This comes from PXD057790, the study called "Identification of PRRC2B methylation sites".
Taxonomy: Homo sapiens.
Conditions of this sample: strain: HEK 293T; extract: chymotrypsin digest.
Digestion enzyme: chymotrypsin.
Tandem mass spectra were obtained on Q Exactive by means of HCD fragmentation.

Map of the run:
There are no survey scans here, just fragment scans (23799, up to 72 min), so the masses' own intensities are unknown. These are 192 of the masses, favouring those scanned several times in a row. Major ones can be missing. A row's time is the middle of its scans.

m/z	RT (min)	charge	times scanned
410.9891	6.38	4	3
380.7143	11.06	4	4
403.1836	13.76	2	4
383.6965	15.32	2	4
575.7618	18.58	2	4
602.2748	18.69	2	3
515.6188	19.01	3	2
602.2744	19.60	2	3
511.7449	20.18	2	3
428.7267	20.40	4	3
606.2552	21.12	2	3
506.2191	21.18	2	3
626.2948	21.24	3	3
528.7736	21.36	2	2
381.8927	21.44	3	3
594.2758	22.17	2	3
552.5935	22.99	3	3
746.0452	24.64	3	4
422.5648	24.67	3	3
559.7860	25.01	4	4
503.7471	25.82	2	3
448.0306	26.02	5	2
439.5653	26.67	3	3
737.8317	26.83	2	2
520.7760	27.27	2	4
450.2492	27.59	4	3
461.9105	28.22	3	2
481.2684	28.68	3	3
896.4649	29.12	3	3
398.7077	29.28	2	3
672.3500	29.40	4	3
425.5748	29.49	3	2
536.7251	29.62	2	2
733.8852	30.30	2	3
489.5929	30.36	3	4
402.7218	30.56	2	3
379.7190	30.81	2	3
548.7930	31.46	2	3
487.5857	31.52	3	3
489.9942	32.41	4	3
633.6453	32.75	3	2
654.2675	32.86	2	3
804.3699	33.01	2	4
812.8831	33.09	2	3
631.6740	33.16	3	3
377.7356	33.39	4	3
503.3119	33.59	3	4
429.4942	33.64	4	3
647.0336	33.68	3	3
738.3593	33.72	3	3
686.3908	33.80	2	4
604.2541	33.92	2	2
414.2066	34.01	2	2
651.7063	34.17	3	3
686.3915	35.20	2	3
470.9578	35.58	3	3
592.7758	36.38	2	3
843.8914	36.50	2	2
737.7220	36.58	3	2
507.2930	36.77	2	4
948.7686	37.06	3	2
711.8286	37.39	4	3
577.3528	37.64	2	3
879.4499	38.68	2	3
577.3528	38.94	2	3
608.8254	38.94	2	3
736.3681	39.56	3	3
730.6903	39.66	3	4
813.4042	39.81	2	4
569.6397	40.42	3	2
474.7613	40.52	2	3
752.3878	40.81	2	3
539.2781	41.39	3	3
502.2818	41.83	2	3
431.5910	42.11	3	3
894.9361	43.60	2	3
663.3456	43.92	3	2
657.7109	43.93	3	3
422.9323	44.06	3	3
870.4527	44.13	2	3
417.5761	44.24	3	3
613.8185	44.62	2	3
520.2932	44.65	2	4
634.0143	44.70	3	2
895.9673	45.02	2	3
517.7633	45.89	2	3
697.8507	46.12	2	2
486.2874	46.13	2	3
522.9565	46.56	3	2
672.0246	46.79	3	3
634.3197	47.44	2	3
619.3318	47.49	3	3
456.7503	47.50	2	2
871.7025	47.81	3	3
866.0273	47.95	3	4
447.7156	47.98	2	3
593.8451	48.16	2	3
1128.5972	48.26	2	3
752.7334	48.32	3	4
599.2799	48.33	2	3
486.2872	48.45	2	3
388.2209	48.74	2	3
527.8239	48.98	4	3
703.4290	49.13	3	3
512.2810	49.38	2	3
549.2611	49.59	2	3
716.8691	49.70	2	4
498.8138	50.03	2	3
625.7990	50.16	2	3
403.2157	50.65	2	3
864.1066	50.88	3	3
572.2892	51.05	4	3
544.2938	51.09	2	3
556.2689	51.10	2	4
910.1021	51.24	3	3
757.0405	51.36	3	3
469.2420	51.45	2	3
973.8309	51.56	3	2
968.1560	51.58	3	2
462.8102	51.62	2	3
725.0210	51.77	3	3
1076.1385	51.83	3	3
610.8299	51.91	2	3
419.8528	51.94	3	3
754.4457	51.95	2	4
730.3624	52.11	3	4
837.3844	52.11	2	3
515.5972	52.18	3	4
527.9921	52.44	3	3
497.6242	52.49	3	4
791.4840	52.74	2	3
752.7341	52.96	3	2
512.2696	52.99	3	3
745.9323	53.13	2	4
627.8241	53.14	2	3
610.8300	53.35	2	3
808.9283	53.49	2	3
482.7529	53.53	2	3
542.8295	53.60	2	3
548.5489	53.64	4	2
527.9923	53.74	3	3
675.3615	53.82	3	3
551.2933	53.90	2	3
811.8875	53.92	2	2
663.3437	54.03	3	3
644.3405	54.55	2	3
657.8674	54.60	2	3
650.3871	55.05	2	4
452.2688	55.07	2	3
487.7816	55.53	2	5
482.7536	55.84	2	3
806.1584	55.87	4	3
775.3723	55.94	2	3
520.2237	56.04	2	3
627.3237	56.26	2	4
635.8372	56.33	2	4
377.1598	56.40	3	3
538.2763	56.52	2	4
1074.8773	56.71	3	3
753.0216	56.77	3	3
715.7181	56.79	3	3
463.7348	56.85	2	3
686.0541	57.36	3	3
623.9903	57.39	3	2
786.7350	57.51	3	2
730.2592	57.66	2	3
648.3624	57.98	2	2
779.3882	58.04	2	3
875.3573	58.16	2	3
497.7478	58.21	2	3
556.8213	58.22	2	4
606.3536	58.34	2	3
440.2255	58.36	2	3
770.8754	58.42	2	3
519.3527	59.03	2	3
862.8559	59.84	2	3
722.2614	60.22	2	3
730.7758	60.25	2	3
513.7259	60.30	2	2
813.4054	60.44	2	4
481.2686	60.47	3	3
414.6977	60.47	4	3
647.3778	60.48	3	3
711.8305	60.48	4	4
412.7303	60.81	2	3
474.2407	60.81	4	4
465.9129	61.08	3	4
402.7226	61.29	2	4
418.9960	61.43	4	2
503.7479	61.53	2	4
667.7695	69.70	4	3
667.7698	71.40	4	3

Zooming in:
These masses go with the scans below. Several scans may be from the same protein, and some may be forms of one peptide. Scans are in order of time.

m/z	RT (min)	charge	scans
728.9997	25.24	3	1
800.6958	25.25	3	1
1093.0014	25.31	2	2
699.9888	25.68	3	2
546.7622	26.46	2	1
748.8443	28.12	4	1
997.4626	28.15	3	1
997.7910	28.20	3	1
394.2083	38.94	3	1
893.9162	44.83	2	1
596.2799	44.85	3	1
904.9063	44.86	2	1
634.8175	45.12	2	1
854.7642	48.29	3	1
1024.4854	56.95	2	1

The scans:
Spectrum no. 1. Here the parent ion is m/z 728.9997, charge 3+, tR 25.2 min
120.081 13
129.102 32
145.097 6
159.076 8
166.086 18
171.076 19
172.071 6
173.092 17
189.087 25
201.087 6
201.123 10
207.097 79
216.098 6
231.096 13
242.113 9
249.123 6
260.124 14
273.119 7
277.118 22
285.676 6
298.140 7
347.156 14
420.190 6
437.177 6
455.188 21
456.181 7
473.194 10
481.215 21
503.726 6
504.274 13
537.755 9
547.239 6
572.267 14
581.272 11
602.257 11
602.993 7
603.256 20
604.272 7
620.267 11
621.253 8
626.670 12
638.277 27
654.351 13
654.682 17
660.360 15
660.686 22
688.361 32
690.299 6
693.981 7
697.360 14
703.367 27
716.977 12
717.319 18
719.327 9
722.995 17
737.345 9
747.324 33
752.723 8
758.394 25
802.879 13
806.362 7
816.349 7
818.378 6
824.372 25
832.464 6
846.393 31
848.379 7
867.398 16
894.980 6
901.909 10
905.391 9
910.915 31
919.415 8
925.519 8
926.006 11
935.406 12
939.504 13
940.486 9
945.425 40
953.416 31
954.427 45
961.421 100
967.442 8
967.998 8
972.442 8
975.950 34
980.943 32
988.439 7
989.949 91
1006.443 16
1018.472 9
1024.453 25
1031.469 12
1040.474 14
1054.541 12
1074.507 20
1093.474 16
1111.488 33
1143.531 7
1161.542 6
Rank 1: KSSQGDSGVDLSAESRESSATS
Confidence: firm
From: Protein PRRC2B (PRRC2B, Q5JSZ5)
Marked peaks: {"145.097": "internal AT-CO", "159.076": "internal SA", "173.092": "internal AT", "189.087": "y2-H2O", "201.087": "internal AE", "201.123": "internal LS", "207.097": "y2", "216.098": "internal SQ", "260.124": "y3-H2O", "273.119": "internal SQG", "347.156": "y4-H2O", "481.215": "b10++", "503.726": "y10-H2O++", "537.755": "b11++", "547.239": "y11-H2O++", "572.267": "b12-H2O++", "581.272": "b12++", "604.272": "y12-NH3++", "690.299": "b7", "719.327": "y7-H2O", "722.995": "p-H2O+++", "737.345": "y7", "747.324": "b8", "802.879": "b16++", "806.362": "y8-H2O", "824.372": "y8", "846.393": "b9", "867.398": "b17++", "901.909": "b18-H2O++", "910.915": "b18++", "935.406": "y9-H2O", "945.425": "b19-H2O++", "953.416": "y9", "954.427": "b19++", "961.421": "b10", "980.943": "b20-H2O++", "989.949": "b20++", "1006.443": "y10-H2O", "1024.453": "y10", "1031.469": "b21-H2O++", "1040.474": "b21++", "1074.507": "b11", "1093.474": "y11-H2O", "1111.488": "y11", "1143.531": "b12-H2O", "1161.542": "b12"}

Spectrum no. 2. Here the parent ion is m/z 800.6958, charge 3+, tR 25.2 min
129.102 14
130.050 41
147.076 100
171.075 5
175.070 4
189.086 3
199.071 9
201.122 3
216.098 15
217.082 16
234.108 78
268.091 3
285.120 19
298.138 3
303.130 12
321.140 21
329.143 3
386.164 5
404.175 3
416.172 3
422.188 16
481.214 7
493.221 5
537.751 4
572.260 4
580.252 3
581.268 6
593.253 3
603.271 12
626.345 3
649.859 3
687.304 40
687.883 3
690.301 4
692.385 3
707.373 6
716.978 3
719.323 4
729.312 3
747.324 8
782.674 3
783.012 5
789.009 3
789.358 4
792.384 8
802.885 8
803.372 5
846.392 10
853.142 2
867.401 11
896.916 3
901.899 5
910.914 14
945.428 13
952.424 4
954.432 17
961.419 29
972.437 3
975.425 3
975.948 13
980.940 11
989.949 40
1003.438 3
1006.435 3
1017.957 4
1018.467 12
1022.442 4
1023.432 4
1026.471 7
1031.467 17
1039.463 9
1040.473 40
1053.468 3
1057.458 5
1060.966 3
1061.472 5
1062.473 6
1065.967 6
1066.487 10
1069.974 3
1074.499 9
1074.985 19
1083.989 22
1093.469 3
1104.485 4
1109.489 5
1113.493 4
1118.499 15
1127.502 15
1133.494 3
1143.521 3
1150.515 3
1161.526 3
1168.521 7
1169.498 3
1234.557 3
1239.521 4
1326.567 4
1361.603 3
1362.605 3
Relative to scan 1, this peptide measures about 215.09 Da heavier. Recurring here: that scan's b12, b12++, b16++, b17++, b18++, b19++, b20++ and b21++. Moved by the same mass: that scan's y2 to 422.188 (y4 here), y7 to 952.424 (y9 here), y8 to 1039.463 (y10 here), y9 to 1168.521 (y11 here), y10 to 1239.521 (y12 here).
Rank 1: KSSQGDSGVDLSAESRESSATSSQ
Confidence: firm
From: Protein PRRC2B (PRRC2B, Q5JSZ5)
Marked peaks: {"130.050": "y1-NH3", "147.076": "y1", "171.075": "internal TS-H2O", "175.070": "internal SS", "189.086": "internal TS", "201.122": "internal LS", "216.098": "y2-H2O", "217.082": "y2-NH3", "234.108": "y2", "303.130": "y3-H2O", "321.140": "y3", "404.175": "y4-H2O", "422.188": "y4", "481.214": "b10++", "493.221": "y5", "537.751": "b11++", "572.260": "b12-H2O++", "580.252": "y6", "581.268": "b12++", "603.271": "b6", "690.301": "b7", "729.312": "b8-H2O", "747.324": "b8", "802.885": "b16++", "846.392": "b9", "867.401": "b17++", "901.899": "b18-H2O++", "910.914": "b18++", "945.428": "b19-H2O++", "952.424": "y9", "954.432": "b19++", "961.419": "b10", "980.940": "b20-H2O++", "989.949": "b20++", "1022.442": "y10-NH3", "1031.467": "b21-H2O++", "1039.463": "y10", "1040.473": "b21++", "1074.499": "b11", "1074.985": "b22-H2O++", "1083.989": "b22++", "1118.499": "b23-H2O++", "1127.502": "b23++", "1143.521": "b12-H2O", "1161.526": "b12", "1168.521": "y11", "1239.521": "y12", "1326.567": "y13", "1361.603": "b14", "1362.605": "b14 isotope"}

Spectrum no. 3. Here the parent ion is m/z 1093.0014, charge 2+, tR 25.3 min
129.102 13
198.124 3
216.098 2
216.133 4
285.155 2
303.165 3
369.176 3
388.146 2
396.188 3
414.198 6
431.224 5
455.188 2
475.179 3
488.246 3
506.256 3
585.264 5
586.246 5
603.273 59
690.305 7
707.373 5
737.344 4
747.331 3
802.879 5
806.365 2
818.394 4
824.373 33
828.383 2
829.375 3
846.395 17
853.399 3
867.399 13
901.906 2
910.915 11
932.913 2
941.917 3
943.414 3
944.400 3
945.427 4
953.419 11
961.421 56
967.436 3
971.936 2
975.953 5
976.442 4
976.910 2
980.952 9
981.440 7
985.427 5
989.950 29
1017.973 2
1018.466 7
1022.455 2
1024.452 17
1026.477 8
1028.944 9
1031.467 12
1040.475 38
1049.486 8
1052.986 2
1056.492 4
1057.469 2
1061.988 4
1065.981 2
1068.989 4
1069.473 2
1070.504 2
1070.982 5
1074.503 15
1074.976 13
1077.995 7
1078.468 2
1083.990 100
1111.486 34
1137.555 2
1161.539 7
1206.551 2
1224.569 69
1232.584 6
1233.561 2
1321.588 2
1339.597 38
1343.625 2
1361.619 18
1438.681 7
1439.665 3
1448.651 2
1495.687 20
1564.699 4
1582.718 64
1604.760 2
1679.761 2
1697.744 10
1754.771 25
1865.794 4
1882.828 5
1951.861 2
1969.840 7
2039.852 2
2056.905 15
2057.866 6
Same neutral mass as scan 1, in a different charge state and at about the same time. Recurring here: scan 1's b18++, b20++, b21++, y7, y8, y9, y10 and y11.
Rank 1: KSSQGDSGVDLSAESRESSATS
Confidence: firm
From: Protein PRRC2B (PRRC2B, Q5JSZ5)
Marked peaks: {"198.124": "b2-H2O", "216.098": "internal SQ", "216.133": "b2", "285.155": "b3-H2O", "303.165": "b3", "388.146": "internal SQGD", "414.198": "b4-NH3", "431.224": "b4", "488.246": "b5", "585.264": "b6-H2O", "586.246": "b6-NH3", "603.273": "b6", "690.305": "b7", "737.344": "y7", "747.331": "b8", "802.879": "b16++", "806.365": "y8-H2O", "818.394": "a9", "824.373": "y8", "828.383": "b9-H2O", "829.375": "b9-NH3", "846.395": "b9", "867.399": "b17++", "901.906": "b18-H2O++", "910.915": "b18++", "932.913": "y19-H2O++", "941.917": "y19++", "943.414": "b10-H2O", "944.400": "b10-NH3", "945.427": "b19-H2O++", "953.419": "y9", "961.421": "b10", "976.910": "y20-NH3++", "980.952": "b20-H2O++", "981.440": "b20-NH3++", "985.427": "y20++", "989.950": "b20++", "1024.452": "y10", "1028.944": "y21++", "1031.467": "b21-H2O++", "1040.475": "b21++", "1056.492": "b11-H2O", "1057.469": "b11-NH3", "1074.503": "b11", "1083.990": "p-H2O++", "1111.486": "y11", "1161.539": "b12", "1206.551": "y12-H2O", "1224.569": "y12", "1232.584": "b13", "1321.588": "y13-H2O", "1339.597": "y13", "1361.619": "b14", "1448.651": "b15", "1495.687": "y15", "1564.699": "y16-H2O", "1582.718": "y16", "1604.760": "b16", "1697.744": "y17", "1754.771": "y18", "1865.794": "y19-NH3", "1882.828": "y19", "1951.861": "y20-H2O", "2039.852": "y21-NH3", "2056.905": "y21"}

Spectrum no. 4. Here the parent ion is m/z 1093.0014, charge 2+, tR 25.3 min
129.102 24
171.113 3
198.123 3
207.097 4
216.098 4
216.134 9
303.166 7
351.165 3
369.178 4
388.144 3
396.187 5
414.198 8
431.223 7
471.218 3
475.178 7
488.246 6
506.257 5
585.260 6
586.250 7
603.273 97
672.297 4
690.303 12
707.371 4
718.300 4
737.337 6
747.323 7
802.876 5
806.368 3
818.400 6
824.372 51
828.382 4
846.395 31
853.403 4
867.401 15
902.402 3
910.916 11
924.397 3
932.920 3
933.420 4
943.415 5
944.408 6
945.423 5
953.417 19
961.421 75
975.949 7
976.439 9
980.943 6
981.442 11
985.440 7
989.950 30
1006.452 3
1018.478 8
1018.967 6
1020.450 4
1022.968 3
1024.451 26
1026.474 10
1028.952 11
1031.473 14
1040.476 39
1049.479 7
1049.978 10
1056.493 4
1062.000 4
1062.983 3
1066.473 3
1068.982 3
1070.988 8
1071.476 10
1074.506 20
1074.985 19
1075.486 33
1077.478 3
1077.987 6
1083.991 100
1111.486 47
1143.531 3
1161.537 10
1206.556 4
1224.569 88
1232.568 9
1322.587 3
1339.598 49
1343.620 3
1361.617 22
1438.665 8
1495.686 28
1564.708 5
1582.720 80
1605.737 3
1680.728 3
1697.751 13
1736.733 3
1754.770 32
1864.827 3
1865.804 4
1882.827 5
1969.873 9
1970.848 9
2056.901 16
The same precursor as scan 3 and at about the same time. Recurring here: that scan's y15, y16, y17, y18, y19, y20++, y21 and y21++.
Rank 1: KSSQGDSGVDLSAESRESSATS
Confidence: firm
From: Protein PRRC2B (PRRC2B, Q5JSZ5)
Marked peaks: {"198.123": "b2-H2O", "207.097": "y2", "216.098": "internal SQ", "216.134": "b2", "303.166": "b3", "388.144": "internal SQGD", "414.198": "b4-NH3", "431.223": "b4", "471.218": "b5-NH3", "488.246": "b5", "585.260": "b6-H2O", "586.250": "b6-NH3", "603.273": "b6", "672.297": "b7-H2O", "690.303": "b7", "737.337": "y7", "747.323": "b8", "802.876": "b16++", "806.368": "y8-H2O", "818.400": "a9", "824.372": "y8", "828.382": "b9-H2O", "846.395": "b9", "867.401": "b17++", "902.402": "b18-NH3++", "910.916": "b18++", "932.920": "y19-H2O++", "933.420": "a10", "943.415": "b10-H2O", "945.423": "b19-H2O++", "953.417": "y9", "961.421": "b10", "980.943": "b20-H2O++", "981.442": "b20-NH3++", "985.440": "y20++", "989.950": "b20++", "1006.452": "y10-H2O", "1024.451": "y10", "1028.952": "y21++", "1031.473": "b21-H2O++", "1040.476": "b21++", "1056.493": "b11-H2O", "1074.506": "b11", "1083.991": "p-H2O++", "1111.486": "y11", "1143.531": "b12-H2O", "1161.537": "b12", "1206.556": "y12-H2O", "1224.569": "y12", "1232.568": "b13", "1339.598": "y13", "1361.617": "b14", "1438.665": "y14", "1495.686": "y15", "1564.708": "y16-H2O", "1582.720": "y16", "1680.728": "y17-NH3", "1697.751": "y17", "1754.770": "y18", "1864.827": "y19-H2O", "1865.804": "y19-NH3", "1882.827": "y19", "1969.873": "y20", "2056.901": "y21"}

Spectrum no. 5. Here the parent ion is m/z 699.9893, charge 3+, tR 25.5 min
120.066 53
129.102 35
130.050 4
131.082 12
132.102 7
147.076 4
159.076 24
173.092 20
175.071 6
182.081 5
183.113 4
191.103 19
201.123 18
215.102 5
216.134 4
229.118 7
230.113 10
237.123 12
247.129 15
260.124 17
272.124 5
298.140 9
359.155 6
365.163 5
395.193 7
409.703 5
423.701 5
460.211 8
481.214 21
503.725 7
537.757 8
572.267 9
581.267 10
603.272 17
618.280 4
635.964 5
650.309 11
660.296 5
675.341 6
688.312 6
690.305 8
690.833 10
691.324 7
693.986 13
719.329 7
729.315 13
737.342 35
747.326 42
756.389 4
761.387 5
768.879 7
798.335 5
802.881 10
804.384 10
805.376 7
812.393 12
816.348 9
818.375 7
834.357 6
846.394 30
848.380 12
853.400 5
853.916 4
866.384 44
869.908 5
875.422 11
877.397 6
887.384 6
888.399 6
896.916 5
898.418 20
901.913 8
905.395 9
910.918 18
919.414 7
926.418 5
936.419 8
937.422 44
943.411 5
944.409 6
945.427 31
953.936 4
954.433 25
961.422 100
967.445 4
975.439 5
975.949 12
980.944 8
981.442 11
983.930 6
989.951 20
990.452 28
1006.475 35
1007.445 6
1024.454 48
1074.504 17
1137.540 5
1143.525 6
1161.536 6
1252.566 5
Against scan 1, this peptide measures about 87.03 Da lighter. Shared peaks include scan 1's b11, b11++, b12, b12++, b16++, b18++, b19++ and b20++. Shifted by that mass: that scan's y2 to 120.066 (y1 here), y7 to 650.309 (y6 here), y8 to 737.342 (y7 here), y9 to 866.384 (y8 here), y10 to 937.422 (y9 here).
Rank 1: KSSQGDSGVDLSAESRESSAT
Confidence: firm
From: Protein PRRC2B (PRRC2B, Q5JSZ5)
Marked peaks: {"120.066": "y1", "131.082": "internal SA-CO", "147.076": "internal SS-CO", "159.076": "internal SA", "173.092": "y2-H2O", "175.071": "internal SS", "183.113": "internal LS-H2O", "191.103": "y2", "201.123": "internal LS", "215.102": "internal VD", "216.134": "b2", "229.118": "internal DL", "260.124": "y3-H2O", "272.124": "internal GVD", "359.155": "internal DSGV", "365.163": "y4", "423.701": "b9++", "460.211": "y9-H2O++", "481.214": "b10++", "503.725": "y10-H2O++", "537.757": "b11++", "572.267": "b12-H2O++", "581.267": "b12++", "603.272": "b6", "650.309": "y6", "690.305": "b7", "693.986": "p-H2O+++", "719.329": "y7-H2O", "729.315": "b8-H2O", "737.342": "y7", "747.326": "b8", "802.881": "b16++", "846.394": "b9", "848.380": "y8-H2O", "866.384": "y8", "901.913": "b18-H2O++", "910.918": "b18++", "919.414": "y9-H2O", "937.422": "y9", "943.411": "b10-H2O", "945.427": "b19-H2O++", "954.433": "b19++", "961.422": "b10", "980.944": "b20-H2O++", "981.442": "b20-NH3++", "989.951": "b20++", "990.452": "b20++ isotope", "1024.454": "y10", "1074.504": "b11", "1137.540": "y11", "1143.525": "b12-H2O", "1161.536": "b12", "1252.566": "y12"}

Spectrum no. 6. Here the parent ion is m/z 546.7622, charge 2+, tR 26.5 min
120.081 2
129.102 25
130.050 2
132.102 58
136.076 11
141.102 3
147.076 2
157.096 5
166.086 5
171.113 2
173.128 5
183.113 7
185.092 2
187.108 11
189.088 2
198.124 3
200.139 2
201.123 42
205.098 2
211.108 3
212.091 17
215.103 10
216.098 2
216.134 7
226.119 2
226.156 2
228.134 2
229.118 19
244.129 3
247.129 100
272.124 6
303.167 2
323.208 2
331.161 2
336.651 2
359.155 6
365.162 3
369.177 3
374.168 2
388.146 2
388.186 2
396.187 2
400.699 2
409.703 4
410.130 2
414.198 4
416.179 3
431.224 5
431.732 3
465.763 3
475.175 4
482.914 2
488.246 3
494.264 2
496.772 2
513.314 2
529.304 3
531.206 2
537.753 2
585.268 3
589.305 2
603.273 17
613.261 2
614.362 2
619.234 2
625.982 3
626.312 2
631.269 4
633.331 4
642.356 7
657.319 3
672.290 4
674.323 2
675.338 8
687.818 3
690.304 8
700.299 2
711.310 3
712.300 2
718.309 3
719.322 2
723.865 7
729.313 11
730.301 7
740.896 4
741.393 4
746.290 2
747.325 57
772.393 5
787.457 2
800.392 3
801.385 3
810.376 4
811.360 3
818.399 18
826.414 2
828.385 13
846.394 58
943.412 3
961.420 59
Against scan 5, the neutral mass is about 1005.44 Da lighter. The peaks in common include that scan's b2, b6, b7, b8, b9 and b10. Moved by the same mass: scan 5's y11 to 132.102 (y1 here), y12 to 247.129 (y2 here).
Rank 1: KSSQGDSGVDL
Confidence: firm
From: Protein PRRC2B (PRRC2B, Q5JSZ5)
Marked peaks: {"129.102": "internal GV-CO", "132.102": "y1", "157.096": "internal GV", "187.108": "internal VD-CO", "198.124": "b2-H2O", "215.103": "internal VD", "216.098": "internal SQ", "216.134": "b2", "226.119": "internal SGV-H2O", "229.118": "y2-H2O", "244.129": "internal SGV", "247.129": "y2", "272.124": "internal GVD", "303.167": "b3", "336.651": "b7-H2O++", "359.155": "internal DSGV", "365.162": "b8-H2O++", "374.168": "b8++", "388.146": "internal SQGD", "414.198": "b4-NH3", "431.224": "b4", "488.246": "b5", "537.753": "p-H2O++", "585.268": "b6-H2O", "603.273": "b6", "672.290": "b7-H2O", "690.304": "b7", "729.313": "b8-H2O", "730.301": "b8-NH3", "747.325": "b8", "818.399": "a9", "828.385": "b9-H2O", "846.394": "b9", "943.412": "b10-H2O", "961.420": "b10"}

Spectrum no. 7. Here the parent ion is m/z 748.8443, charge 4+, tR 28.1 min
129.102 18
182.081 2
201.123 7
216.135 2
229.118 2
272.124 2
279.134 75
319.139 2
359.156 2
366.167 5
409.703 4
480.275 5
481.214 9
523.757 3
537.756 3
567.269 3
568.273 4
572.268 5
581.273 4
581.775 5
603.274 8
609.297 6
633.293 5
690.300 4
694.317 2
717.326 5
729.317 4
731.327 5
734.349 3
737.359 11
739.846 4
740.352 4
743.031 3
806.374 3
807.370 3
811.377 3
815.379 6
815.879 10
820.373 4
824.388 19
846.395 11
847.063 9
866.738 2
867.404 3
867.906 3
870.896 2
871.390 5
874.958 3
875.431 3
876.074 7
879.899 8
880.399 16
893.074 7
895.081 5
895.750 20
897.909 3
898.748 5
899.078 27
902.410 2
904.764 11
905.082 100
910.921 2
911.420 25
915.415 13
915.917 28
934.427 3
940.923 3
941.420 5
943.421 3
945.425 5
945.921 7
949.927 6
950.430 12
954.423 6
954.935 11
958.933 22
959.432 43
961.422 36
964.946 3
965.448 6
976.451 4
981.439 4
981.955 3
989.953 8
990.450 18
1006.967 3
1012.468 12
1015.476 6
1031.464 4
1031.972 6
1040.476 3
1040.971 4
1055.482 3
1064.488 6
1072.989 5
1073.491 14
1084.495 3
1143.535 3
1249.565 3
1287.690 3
Rank 1: KSSQGDSGVDLSAESRESSATSSQRSSPY via the M+2 peak
Confidence: firm
From: Protein PRRC2B (PRRC2B, Q5JSZ5)
Marked peaks: {"182.081": "y1", "201.123": "internal LS", "216.135": "b2", "229.118": "internal DL", "272.124": "internal GVD", "279.134": "y2", "359.156": "internal DSGV", "366.167": "y3", "481.214": "b10++", "537.756": "b11++", "572.268": "b12-H2O++", "581.273": "b12++", "581.775": "b12++ isotope", "603.274": "b6", "609.297": "y5", "690.300": "b7", "729.317": "b8-H2O", "737.359": "y6", "806.374": "y7-H2O", "807.370": "y7-NH3", "815.379": "y15++", "815.879": "y15++ isotope", "824.388": "y7", "846.395": "b9", "867.404": "b17++", "867.906": "b17++ isotope", "870.896": "y16-H2O++", "871.390": "y16-NH3++", "879.899": "y16++", "880.399": "y16++ isotope", "902.410": "b18-NH3++", "910.921": "b18++", "911.420": "y8", "915.415": "y17++", "915.917": "y17++ isotope", "943.421": "b10-H2O", "945.425": "b19-H2O++", "945.921": "b19-NH3++", "949.927": "y18-H2O++", "950.430": "y18-NH3++", "954.423": "b19++", "958.933": "y18++", "959.432": "y18++ isotope", "961.422": "b10", "981.439": "b20-NH3++", "989.953": "b20++", "990.450": "b20++ isotope", "1006.967": "y19-NH3++", "1012.468": "y9", "1015.476": "y19++", "1031.464": "b21-H2O++", "1031.972": "b21-NH3++", "1040.476": "b21++", "1040.971": "b21++ isotope", "1064.488": "y20-NH3++", "1072.989": "y20++", "1073.491": "y20++ isotope", "1143.535": "b12-H2O"}

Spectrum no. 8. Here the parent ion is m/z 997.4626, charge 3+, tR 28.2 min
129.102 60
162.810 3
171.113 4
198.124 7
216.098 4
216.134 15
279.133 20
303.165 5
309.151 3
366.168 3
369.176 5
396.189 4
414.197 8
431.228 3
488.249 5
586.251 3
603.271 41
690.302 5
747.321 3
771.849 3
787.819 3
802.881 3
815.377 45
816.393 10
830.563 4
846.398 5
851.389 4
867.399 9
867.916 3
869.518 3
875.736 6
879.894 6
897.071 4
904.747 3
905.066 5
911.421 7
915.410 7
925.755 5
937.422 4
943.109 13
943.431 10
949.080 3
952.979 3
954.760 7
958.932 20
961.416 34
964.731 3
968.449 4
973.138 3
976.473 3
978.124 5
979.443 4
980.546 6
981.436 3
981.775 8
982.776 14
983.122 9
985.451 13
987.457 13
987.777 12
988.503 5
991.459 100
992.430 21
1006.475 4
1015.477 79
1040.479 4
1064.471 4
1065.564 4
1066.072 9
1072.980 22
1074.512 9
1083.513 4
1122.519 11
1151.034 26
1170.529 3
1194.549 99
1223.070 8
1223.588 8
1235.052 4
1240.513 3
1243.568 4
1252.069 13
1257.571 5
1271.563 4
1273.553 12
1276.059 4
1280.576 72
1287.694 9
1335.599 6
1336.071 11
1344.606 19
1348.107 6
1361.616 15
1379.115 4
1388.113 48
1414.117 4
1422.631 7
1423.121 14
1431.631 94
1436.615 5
Compared with scan 2, this peptide measures about 590.30 Da heavier. The peaks in common include that scan's b8, b9, b10, b11, b14, b16++, b17++ and b21++. Shifted by that mass: scan 2's y3 to 911.421 (y8 here), y5 to 1083.513 (y10 here), y6 to 1170.529 (y11 here).
Rank 1: KSSQGDSGVDLSAESRESSATSSQRSSPY
Confidence: good
From: Protein PRRC2B (PRRC2B, Q5JSZ5)
Marked peaks: {"198.124": "b2-H2O", "216.098": "internal SQ", "216.134": "b2", "279.133": "y2", "303.165": "b3", "366.168": "y3", "369.176": "y6++", "414.197": "b4-NH3", "431.228": "b4", "488.249": "b5", "586.251": "b6-NH3", "603.271": "b6", "690.302": "b7", "747.321": "b8", "771.849": "y14++", "802.881": "b16++", "815.377": "y15++", "846.398": "b9", "867.399": "b17++", "879.894": "y16++", "911.421": "y8", "915.410": "y17++", "954.760": "y28+++", "958.932": "y18++", "961.416": "b10", "981.436": "b20-NH3++", "991.459": "p-H2O+++", "1006.475": "y19-H2O++", "1015.477": "y19++", "1040.479": "b21++", "1064.471": "y20-NH3++", "1072.980": "y20++", "1074.512": "b11", "1083.513": "y10", "1122.519": "y21++", "1151.034": "y22++", "1170.529": "y11", "1194.549": "y23++", "1243.568": "y24-NH3++", "1252.069": "y24++", "1257.571": "y12", "1271.563": "y25-H2O++", "1280.576": "y25++", "1335.599": "y26-H2O++", "1336.071": "y26-NH3++", "1344.606": "y26++", "1348.107": "b27-NH3++", "1361.616": "b14", "1379.115": "y27-H2O++", "1388.113": "y27++", "1422.631": "y28-H2O++", "1423.121": "y28-NH3++", "1431.631": "y28++"}

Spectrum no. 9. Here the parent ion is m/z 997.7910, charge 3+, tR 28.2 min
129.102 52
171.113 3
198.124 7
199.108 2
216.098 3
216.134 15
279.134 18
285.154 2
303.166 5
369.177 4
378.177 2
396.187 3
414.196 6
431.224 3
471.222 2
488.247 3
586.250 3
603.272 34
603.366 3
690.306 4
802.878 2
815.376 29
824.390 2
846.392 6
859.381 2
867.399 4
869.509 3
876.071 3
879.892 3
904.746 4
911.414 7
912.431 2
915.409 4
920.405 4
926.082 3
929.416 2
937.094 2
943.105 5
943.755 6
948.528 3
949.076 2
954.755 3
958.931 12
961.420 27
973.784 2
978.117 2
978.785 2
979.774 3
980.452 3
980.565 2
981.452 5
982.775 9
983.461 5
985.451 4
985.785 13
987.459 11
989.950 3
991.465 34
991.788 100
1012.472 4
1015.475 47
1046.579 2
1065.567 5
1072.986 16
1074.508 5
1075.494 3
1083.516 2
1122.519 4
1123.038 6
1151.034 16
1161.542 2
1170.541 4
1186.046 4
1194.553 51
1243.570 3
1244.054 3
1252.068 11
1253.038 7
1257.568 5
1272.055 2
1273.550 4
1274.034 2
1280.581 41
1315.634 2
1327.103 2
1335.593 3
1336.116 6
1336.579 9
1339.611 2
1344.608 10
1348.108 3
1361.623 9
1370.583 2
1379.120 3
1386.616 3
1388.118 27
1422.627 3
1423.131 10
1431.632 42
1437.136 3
Rank 1: KSSQGDSGVDLSAESRESSATSSQRSSPY via the M+1 peak
Confidence: firm
From: Protein PRRC2B (PRRC2B, Q5JSZ5)
Marked peaks: {"198.124": "b2-H2O", "199.108": "b2-NH3", "216.098": "internal SQ", "216.134": "b2", "279.134": "y2", "285.154": "b3-H2O", "303.166": "b3", "414.196": "b4-NH3", "431.224": "b4", "471.222": "b5-NH3", "488.247": "b5", "586.250": "b6-NH3", "603.272": "b6", "690.306": "b7", "802.878": "b16++", "815.376": "y15++", "824.390": "y7", "846.392": "b9", "867.399": "b17++", "879.892": "y16++", "911.414": "y8", "915.409": "y17++", "954.755": "y28+++", "958.931": "y18++", "961.420": "b10", "989.950": "b20++", "991.788": "p-NH3+++", "1012.472": "y9", "1015.475": "y19++", "1072.986": "y20++", "1074.508": "b11", "1083.516": "y10", "1122.519": "y21++", "1151.034": "y22++", "1161.542": "b12", "1170.541": "y11", "1194.553": "y23++", "1252.068": "y24++", "1257.568": "y12", "1272.055": "y25-NH3++", "1280.581": "y25++", "1335.593": "y26-H2O++", "1344.608": "y26++", "1348.108": "b27-NH3++", "1361.623": "b14", "1379.120": "y27-H2O++", "1386.616": "y13", "1388.118": "y27++", "1422.627": "y28-H2O++", "1423.131": "y28-NH3++", "1431.632": "y28++"}

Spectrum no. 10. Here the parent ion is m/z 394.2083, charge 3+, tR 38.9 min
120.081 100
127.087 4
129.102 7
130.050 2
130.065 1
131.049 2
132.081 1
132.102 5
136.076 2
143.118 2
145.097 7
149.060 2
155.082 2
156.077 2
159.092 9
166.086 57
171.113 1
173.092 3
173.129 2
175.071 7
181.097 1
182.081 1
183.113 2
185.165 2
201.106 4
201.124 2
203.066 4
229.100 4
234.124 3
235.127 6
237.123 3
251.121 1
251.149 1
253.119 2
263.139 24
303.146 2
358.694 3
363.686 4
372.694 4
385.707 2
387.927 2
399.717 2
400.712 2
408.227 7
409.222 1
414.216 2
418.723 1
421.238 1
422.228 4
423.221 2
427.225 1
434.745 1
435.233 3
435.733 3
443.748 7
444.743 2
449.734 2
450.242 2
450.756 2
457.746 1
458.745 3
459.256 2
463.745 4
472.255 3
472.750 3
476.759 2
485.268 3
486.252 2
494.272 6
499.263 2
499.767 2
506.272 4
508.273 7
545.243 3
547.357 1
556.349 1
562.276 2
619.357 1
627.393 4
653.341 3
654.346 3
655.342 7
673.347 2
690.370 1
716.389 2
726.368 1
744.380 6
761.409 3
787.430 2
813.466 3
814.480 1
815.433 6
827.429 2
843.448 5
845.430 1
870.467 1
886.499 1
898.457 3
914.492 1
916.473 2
Rank 1: DSWRKAVTAF
Confidence: firm
From: Protein PRRC2B (PRRC2B, Q5JSZ5)
Marked peaks: {"120.081": "immonium F", "143.118": "internal AV-CO", "145.097": "internal TA-CO", "155.082": "internal TA-H2O", "159.092": "immonium W", "166.086": "y1", "171.113": "internal AV", "173.092": "internal TA", "173.129": "internal VT-CO", "175.071": "a2", "183.113": "internal VT-H2O", "201.124": "internal VT", "203.066": "b2", "237.123": "y2", "363.686": "b6-H2O++", "372.694": "b6++", "422.228": "b7++", "463.745": "b8-H2O++", "472.750": "b8++", "499.263": "b9-H2O++", "499.767": "b9-H2O++ isotope", "508.273": "y5", "545.243": "b4", "673.347": "b5", "726.368": "b6-H2O", "744.380": "b6", "843.448": "b7"}

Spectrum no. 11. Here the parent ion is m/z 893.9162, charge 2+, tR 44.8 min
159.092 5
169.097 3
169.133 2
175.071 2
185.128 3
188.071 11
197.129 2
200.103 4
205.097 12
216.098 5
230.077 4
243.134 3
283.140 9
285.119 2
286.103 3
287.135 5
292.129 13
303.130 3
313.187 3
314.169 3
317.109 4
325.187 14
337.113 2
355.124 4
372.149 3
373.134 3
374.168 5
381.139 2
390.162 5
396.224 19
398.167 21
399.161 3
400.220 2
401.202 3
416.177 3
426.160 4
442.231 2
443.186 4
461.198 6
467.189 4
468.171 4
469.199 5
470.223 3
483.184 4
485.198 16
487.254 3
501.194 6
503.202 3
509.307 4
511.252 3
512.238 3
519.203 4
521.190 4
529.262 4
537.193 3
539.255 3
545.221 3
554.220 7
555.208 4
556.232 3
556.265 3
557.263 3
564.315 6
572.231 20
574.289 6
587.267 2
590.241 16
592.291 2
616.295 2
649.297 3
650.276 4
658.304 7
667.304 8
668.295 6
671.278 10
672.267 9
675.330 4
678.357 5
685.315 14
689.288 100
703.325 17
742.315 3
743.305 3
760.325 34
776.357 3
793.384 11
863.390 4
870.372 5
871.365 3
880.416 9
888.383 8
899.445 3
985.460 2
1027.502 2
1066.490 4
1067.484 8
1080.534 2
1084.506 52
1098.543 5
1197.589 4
Rank 1: ESSSQALPVQAPANDSW
Confidence: firm
From: Protein PRRC2B (PRRC2B, Q5JSZ5)
Marked peaks: {"159.092": "immonium W", "169.097": "internal AP", "169.133": "internal PV-CO", "175.071": "internal SS", "185.128": "internal AL", "197.129": "internal PV", "200.103": "internal QA", "205.097": "y1", "216.098": "internal SQ", "230.077": "internal ND", "283.140": "internal PAN", "285.119": "internal SSQ-H2O", "286.103": "b3-H2O", "287.135": "internal SQA", "292.129": "y2", "303.130": "internal SSQ", "313.187": "internal QAL", "317.109": "internal NDS", "325.187": "internal PVQ", "373.134": "b4-H2O", "374.168": "internal SSQA", "390.162": "internal SSSQ", "396.224": "internal PVQA", "398.167": "internal PAND", "400.220": "internal SQAL", "485.198": "internal PANDS", "501.194": "b5-H2O", "519.203": "b5", "564.315": "internal PVQAPA", "572.231": "b6-H2O", "590.241": "b6", "671.278": "y6-H2O", "672.267": "y6-NH3", "675.330": "a7", "685.315": "b7-H2O", "689.288": "y6", "703.325": "b7", "742.315": "y7-H2O", "743.305": "y7-NH3", "760.325": "y7", "870.372": "y8-H2O", "871.365": "y8-NH3", "888.383": "y8", "899.445": "b9", "1027.502": "b10", "1066.490": "y10-H2O", "1067.484": "y10-NH3", "1080.534": "b11-H2O", "1084.506": "y10", "1098.543": "b11", "1197.589": "y11"}

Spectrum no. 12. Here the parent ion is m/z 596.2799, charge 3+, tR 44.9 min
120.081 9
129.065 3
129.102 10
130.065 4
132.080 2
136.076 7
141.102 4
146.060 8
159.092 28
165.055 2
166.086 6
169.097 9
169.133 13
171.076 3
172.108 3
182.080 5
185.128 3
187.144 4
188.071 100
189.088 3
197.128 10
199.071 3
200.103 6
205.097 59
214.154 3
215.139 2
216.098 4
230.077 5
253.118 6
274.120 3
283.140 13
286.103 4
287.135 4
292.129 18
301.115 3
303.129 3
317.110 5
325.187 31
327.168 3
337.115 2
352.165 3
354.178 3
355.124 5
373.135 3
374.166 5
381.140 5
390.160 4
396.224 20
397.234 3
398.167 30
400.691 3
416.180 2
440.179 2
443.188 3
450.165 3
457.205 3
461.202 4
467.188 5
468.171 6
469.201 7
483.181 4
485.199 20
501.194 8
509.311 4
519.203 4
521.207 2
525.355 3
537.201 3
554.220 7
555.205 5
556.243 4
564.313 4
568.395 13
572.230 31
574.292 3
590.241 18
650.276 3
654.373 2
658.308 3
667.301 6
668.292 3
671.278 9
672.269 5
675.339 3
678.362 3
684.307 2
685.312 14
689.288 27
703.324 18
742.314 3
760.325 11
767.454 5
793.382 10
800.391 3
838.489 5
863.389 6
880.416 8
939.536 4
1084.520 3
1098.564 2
Same neutral mass as scan 11, at another charge and at about the same time. Recurring here: that scan's b5, b6, b7, y1, y2, y6 and y7.
Rank 1: ESSSQALPVQAPANDSW
Confidence: firm
From: Protein PRRC2B (PRRC2B, Q5JSZ5)
Marked peaks: {"159.092": "immonium W", "189.088": "a2", "199.071": "b2-H2O", "205.097": "y1", "274.120": "y2-H2O", "283.140": "internal PAN", "286.103": "b3-H2O", "287.135": "internal SQA", "292.129": "y2", "301.115": "internal AND", "303.129": "internal SSQ", "317.110": "internal NDS", "325.187": "internal PVQ", "354.178": "internal APAN", "373.135": "b4-H2O", "374.166": "internal SSQA", "390.160": "internal SSSQ", "396.224": "internal PVQA", "398.167": "internal PAND", "485.199": "internal PANDS", "501.194": "b5-H2O", "519.203": "b5", "564.313": "internal PVQAPA", "572.230": "b6-H2O", "590.241": "b6", "671.278": "y6-H2O", "672.269": "y6-NH3", "685.312": "b7-H2O", "689.288": "y6", "703.324": "b7", "742.314": "y7-H2O", "760.325": "y7"}

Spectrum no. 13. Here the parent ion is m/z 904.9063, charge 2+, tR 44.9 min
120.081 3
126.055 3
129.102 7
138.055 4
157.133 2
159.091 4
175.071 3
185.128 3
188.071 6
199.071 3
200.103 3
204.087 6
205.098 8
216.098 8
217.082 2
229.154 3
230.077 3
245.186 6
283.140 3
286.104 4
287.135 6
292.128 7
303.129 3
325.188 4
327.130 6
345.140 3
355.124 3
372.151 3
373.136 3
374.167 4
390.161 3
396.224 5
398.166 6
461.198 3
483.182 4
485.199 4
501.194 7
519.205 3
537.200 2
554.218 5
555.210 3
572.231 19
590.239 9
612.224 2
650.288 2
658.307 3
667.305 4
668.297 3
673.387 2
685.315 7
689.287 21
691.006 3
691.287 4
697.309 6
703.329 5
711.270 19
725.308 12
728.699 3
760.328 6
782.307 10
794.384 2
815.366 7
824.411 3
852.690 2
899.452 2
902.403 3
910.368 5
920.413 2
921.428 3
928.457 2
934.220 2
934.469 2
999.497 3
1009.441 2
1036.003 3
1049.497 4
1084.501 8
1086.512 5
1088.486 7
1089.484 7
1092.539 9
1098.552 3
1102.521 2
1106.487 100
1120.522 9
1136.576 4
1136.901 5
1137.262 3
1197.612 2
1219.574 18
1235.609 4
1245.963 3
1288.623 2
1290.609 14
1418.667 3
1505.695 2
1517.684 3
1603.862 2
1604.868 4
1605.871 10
Rank 1: no reliable match

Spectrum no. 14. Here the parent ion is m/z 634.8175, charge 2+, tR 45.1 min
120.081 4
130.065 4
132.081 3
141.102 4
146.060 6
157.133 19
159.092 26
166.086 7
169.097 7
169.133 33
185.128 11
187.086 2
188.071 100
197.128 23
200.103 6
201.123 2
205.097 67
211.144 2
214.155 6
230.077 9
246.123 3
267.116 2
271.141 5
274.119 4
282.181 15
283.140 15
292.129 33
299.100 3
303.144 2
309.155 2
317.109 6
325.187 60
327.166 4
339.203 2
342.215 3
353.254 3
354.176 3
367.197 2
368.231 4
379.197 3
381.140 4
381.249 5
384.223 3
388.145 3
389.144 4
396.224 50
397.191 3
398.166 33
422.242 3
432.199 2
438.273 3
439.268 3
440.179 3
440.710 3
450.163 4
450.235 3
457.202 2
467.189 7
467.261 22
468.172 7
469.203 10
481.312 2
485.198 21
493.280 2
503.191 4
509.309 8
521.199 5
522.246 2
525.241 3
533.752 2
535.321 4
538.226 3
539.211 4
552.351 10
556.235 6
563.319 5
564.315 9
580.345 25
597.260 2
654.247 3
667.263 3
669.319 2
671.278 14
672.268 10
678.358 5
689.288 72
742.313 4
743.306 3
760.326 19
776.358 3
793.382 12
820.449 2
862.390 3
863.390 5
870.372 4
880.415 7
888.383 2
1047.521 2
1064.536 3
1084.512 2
Against scan 11, this peptide measures about 518.20 Da lighter. Recurring here: that scan's y1, y2, y6, y7, y8 and y10. Shifted by that mass: scan 11's b7 to 185.128 (b2 here), b9 to 381.249 (b4 here), b10 to 509.309 (b5 here), b11 to 580.345 (b6 here).
Rank 1: ALPVQAPANDSW
Confidence: firm
From: Protein PRRC2B (PRRC2B, Q5JSZ5)
Marked peaks: {"157.133": "a2", "159.092": "immonium W", "185.128": "b2", "187.086": "y1-H2O", "205.097": "y1", "274.119": "y2-H2O", "282.181": "b3", "283.140": "internal PAN", "292.129": "y2", "299.100": "internal NDS-H2O", "317.109": "internal NDS", "325.187": "internal PVQ", "353.254": "a4", "354.176": "internal APAN", "381.249": "b4", "388.145": "internal ANDS", "389.144": "y3-H2O", "396.224": "internal PVQA", "398.166": "internal PAND", "438.273": "internal LPVQ", "481.312": "a5", "485.198": "internal PANDS", "493.280": "internal PVQAP", "503.191": "y4-H2O", "509.309": "b5", "521.199": "y4", "552.351": "a6", "563.319": "b6-NH3", "564.315": "internal PVQAPA", "580.345": "b6", "671.278": "y6-H2O", "672.268": "y6-NH3", "689.288": "y6", "742.313": "y7-H2O", "743.306": "y7-NH3", "760.326": "y7", "870.372": "y8-H2O", "888.383": "y8", "1064.536": "b11", "1084.512": "y10"}

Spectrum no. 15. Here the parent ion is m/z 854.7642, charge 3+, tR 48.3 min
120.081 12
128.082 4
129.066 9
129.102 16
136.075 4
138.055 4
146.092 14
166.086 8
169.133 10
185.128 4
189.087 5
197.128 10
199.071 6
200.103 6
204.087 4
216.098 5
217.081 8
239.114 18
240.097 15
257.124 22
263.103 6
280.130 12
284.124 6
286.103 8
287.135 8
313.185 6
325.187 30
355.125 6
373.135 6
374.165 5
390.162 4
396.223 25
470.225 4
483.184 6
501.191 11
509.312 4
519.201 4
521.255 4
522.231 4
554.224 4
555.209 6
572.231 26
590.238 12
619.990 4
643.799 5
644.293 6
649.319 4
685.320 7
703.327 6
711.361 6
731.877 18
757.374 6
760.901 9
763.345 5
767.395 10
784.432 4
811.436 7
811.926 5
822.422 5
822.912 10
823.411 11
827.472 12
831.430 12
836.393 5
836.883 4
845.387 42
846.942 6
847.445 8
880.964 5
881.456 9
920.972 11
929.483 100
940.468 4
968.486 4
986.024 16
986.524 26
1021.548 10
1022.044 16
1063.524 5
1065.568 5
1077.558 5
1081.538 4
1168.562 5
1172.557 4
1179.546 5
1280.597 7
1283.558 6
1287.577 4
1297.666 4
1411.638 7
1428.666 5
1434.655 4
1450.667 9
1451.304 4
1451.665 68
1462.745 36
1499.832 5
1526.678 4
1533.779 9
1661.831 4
Rank 1: ESSSQALPVQAPANDSWRKAVTAF via the M+2 peak
Confidence: good
From: Protein PRRC2B (PRRC2B, Q5JSZ5)
Marked peaks: {"120.081": "immonium F", "166.086": "y1", "189.087": "a2", "199.071": "b2-H2O", "217.081": "b2", "286.103": "b3-H2O", "287.135": "internal SQA", "313.185": "internal QAL", "325.187": "internal PVQ", "373.135": "b4-H2O", "374.165": "internal SSQA", "390.162": "internal SSSQ", "396.223": "internal PVQA", "501.191": "b5-H2O", "519.201": "b5", "572.231": "b6-H2O", "590.238": "b6", "685.320": "b7-H2O", "703.327": "b7", "731.877": "y13++", "767.395": "y14++", "822.422": "y15-H2O++", "822.912": "y15-NH3++", "823.411": "y15-NH3++ isotope", "831.430": "y15++", "880.964": "y16++", "920.972": "y17-NH3++", "929.483": "y17++", "986.024": "y18++", "986.524": "y18++ isotope", "1021.548": "y19++", "1022.044": "y19++ isotope", "1065.568": "y9", "1462.745": "y13", "1533.779": "y14", "1661.831": "y15"}

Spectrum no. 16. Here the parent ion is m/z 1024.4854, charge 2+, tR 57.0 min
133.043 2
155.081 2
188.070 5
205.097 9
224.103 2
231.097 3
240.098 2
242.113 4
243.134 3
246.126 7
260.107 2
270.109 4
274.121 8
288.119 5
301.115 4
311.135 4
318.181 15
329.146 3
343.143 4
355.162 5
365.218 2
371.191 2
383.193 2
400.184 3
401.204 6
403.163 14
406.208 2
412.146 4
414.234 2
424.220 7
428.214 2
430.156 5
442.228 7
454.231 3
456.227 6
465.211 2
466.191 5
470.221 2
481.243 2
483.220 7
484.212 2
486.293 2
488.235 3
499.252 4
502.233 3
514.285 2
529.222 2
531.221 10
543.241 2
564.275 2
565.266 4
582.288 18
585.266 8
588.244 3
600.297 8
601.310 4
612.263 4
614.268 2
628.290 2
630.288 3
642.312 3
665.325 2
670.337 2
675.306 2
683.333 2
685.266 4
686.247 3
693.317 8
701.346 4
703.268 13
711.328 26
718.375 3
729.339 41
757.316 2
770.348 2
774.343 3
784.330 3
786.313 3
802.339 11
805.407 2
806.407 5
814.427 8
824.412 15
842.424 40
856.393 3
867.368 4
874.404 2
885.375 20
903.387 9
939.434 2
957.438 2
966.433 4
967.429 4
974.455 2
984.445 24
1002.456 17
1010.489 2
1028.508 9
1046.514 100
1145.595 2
Rank 1: C(cam)LEQGDVTVPGSSLGTEIW
Confidence: firm
From: Protein PRRC2B (PRRC2B, Q5JSZ5)
Marked peaks: {"133.043": "a1", "155.081": "internal PG", "205.097": "y1", "224.103": "internal PGS-H2O", "231.097": "internal TE", "242.113": "internal PGS", "243.134": "internal LE", "246.126": "a2", "270.109": "internal GTE-H2O", "274.121": "b2", "288.119": "internal GTE", "301.115": "internal QGD", "318.181": "y2", "329.146": "internal PGSS", "371.191": "internal LEQ", "400.184": "internal QGDV", "401.204": "internal LGTE", "403.163": "b3", "428.214": "internal LEQG", "430.156": "internal EQGD", "442.228": "internal PGSSL", "499.252": "internal PGSSLG", "531.221": "b4", "588.244": "b5", "685.266": "b6-H2O", "686.247": "b6-NH3", "703.268": "b6", "718.375": "y6", "774.343": "a7", "784.330": "b7-H2O", "802.339": "b7", "805.407": "y7", "885.375": "b8-H2O", "903.387": "b8", "974.455": "a9", "984.445": "b9-H2O", "1002.456": "b9", "1028.508": "y10-H2O", "1046.514": "y10"}

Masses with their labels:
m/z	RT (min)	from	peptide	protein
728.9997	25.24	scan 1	KSSQGDSGVDLSAESRESSATS	PRRC2B
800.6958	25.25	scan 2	KSSQGDSGVDLSAESRESSATSSQ	PRRC2B
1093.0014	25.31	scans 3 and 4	KSSQGDSGVDLSAESRESSATS	PRRC2B
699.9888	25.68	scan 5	KSSQGDSGVDLSAESRESSAT	PRRC2B
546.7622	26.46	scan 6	KSSQGDSGVDL	PRRC2B
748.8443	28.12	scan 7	KSSQGDSGVDLSAESRESSATSSQRSSPY via the M+2 peak	PRRC2B
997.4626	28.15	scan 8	KSSQGDSGVDLSAESRESSATSSQRSSPY	PRRC2B
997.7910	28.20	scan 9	KSSQGDSGVDLSAESRESSATSSQRSSPY via the M+1 peak	PRRC2B
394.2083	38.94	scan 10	DSWRKAVTAF	PRRC2B
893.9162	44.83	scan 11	ESSSQALPVQAPANDSW	PRRC2B
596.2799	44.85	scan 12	ESSSQALPVQAPANDSW	PRRC2B
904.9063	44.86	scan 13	no label	-
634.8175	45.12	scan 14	ALPVQAPANDSW	PRRC2B
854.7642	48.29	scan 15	ESSSQALPVQAPANDSWRKAVTAF via the M+2 peak	PRRC2B
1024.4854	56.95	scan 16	C(cam)LEQGDVTVPGSSLGTEIW	PRRC2B

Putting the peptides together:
- Scans 1, 2, 3, 4, 5, 6, 7, 8, 9, 10, 11, 12, 14, 15 and 16: 10 peptides of Protein PRRC2B (PRRC2B, Q5JSZ5). These scans cover residues 1610-1652 and 1665-1693 of its 2229 residues.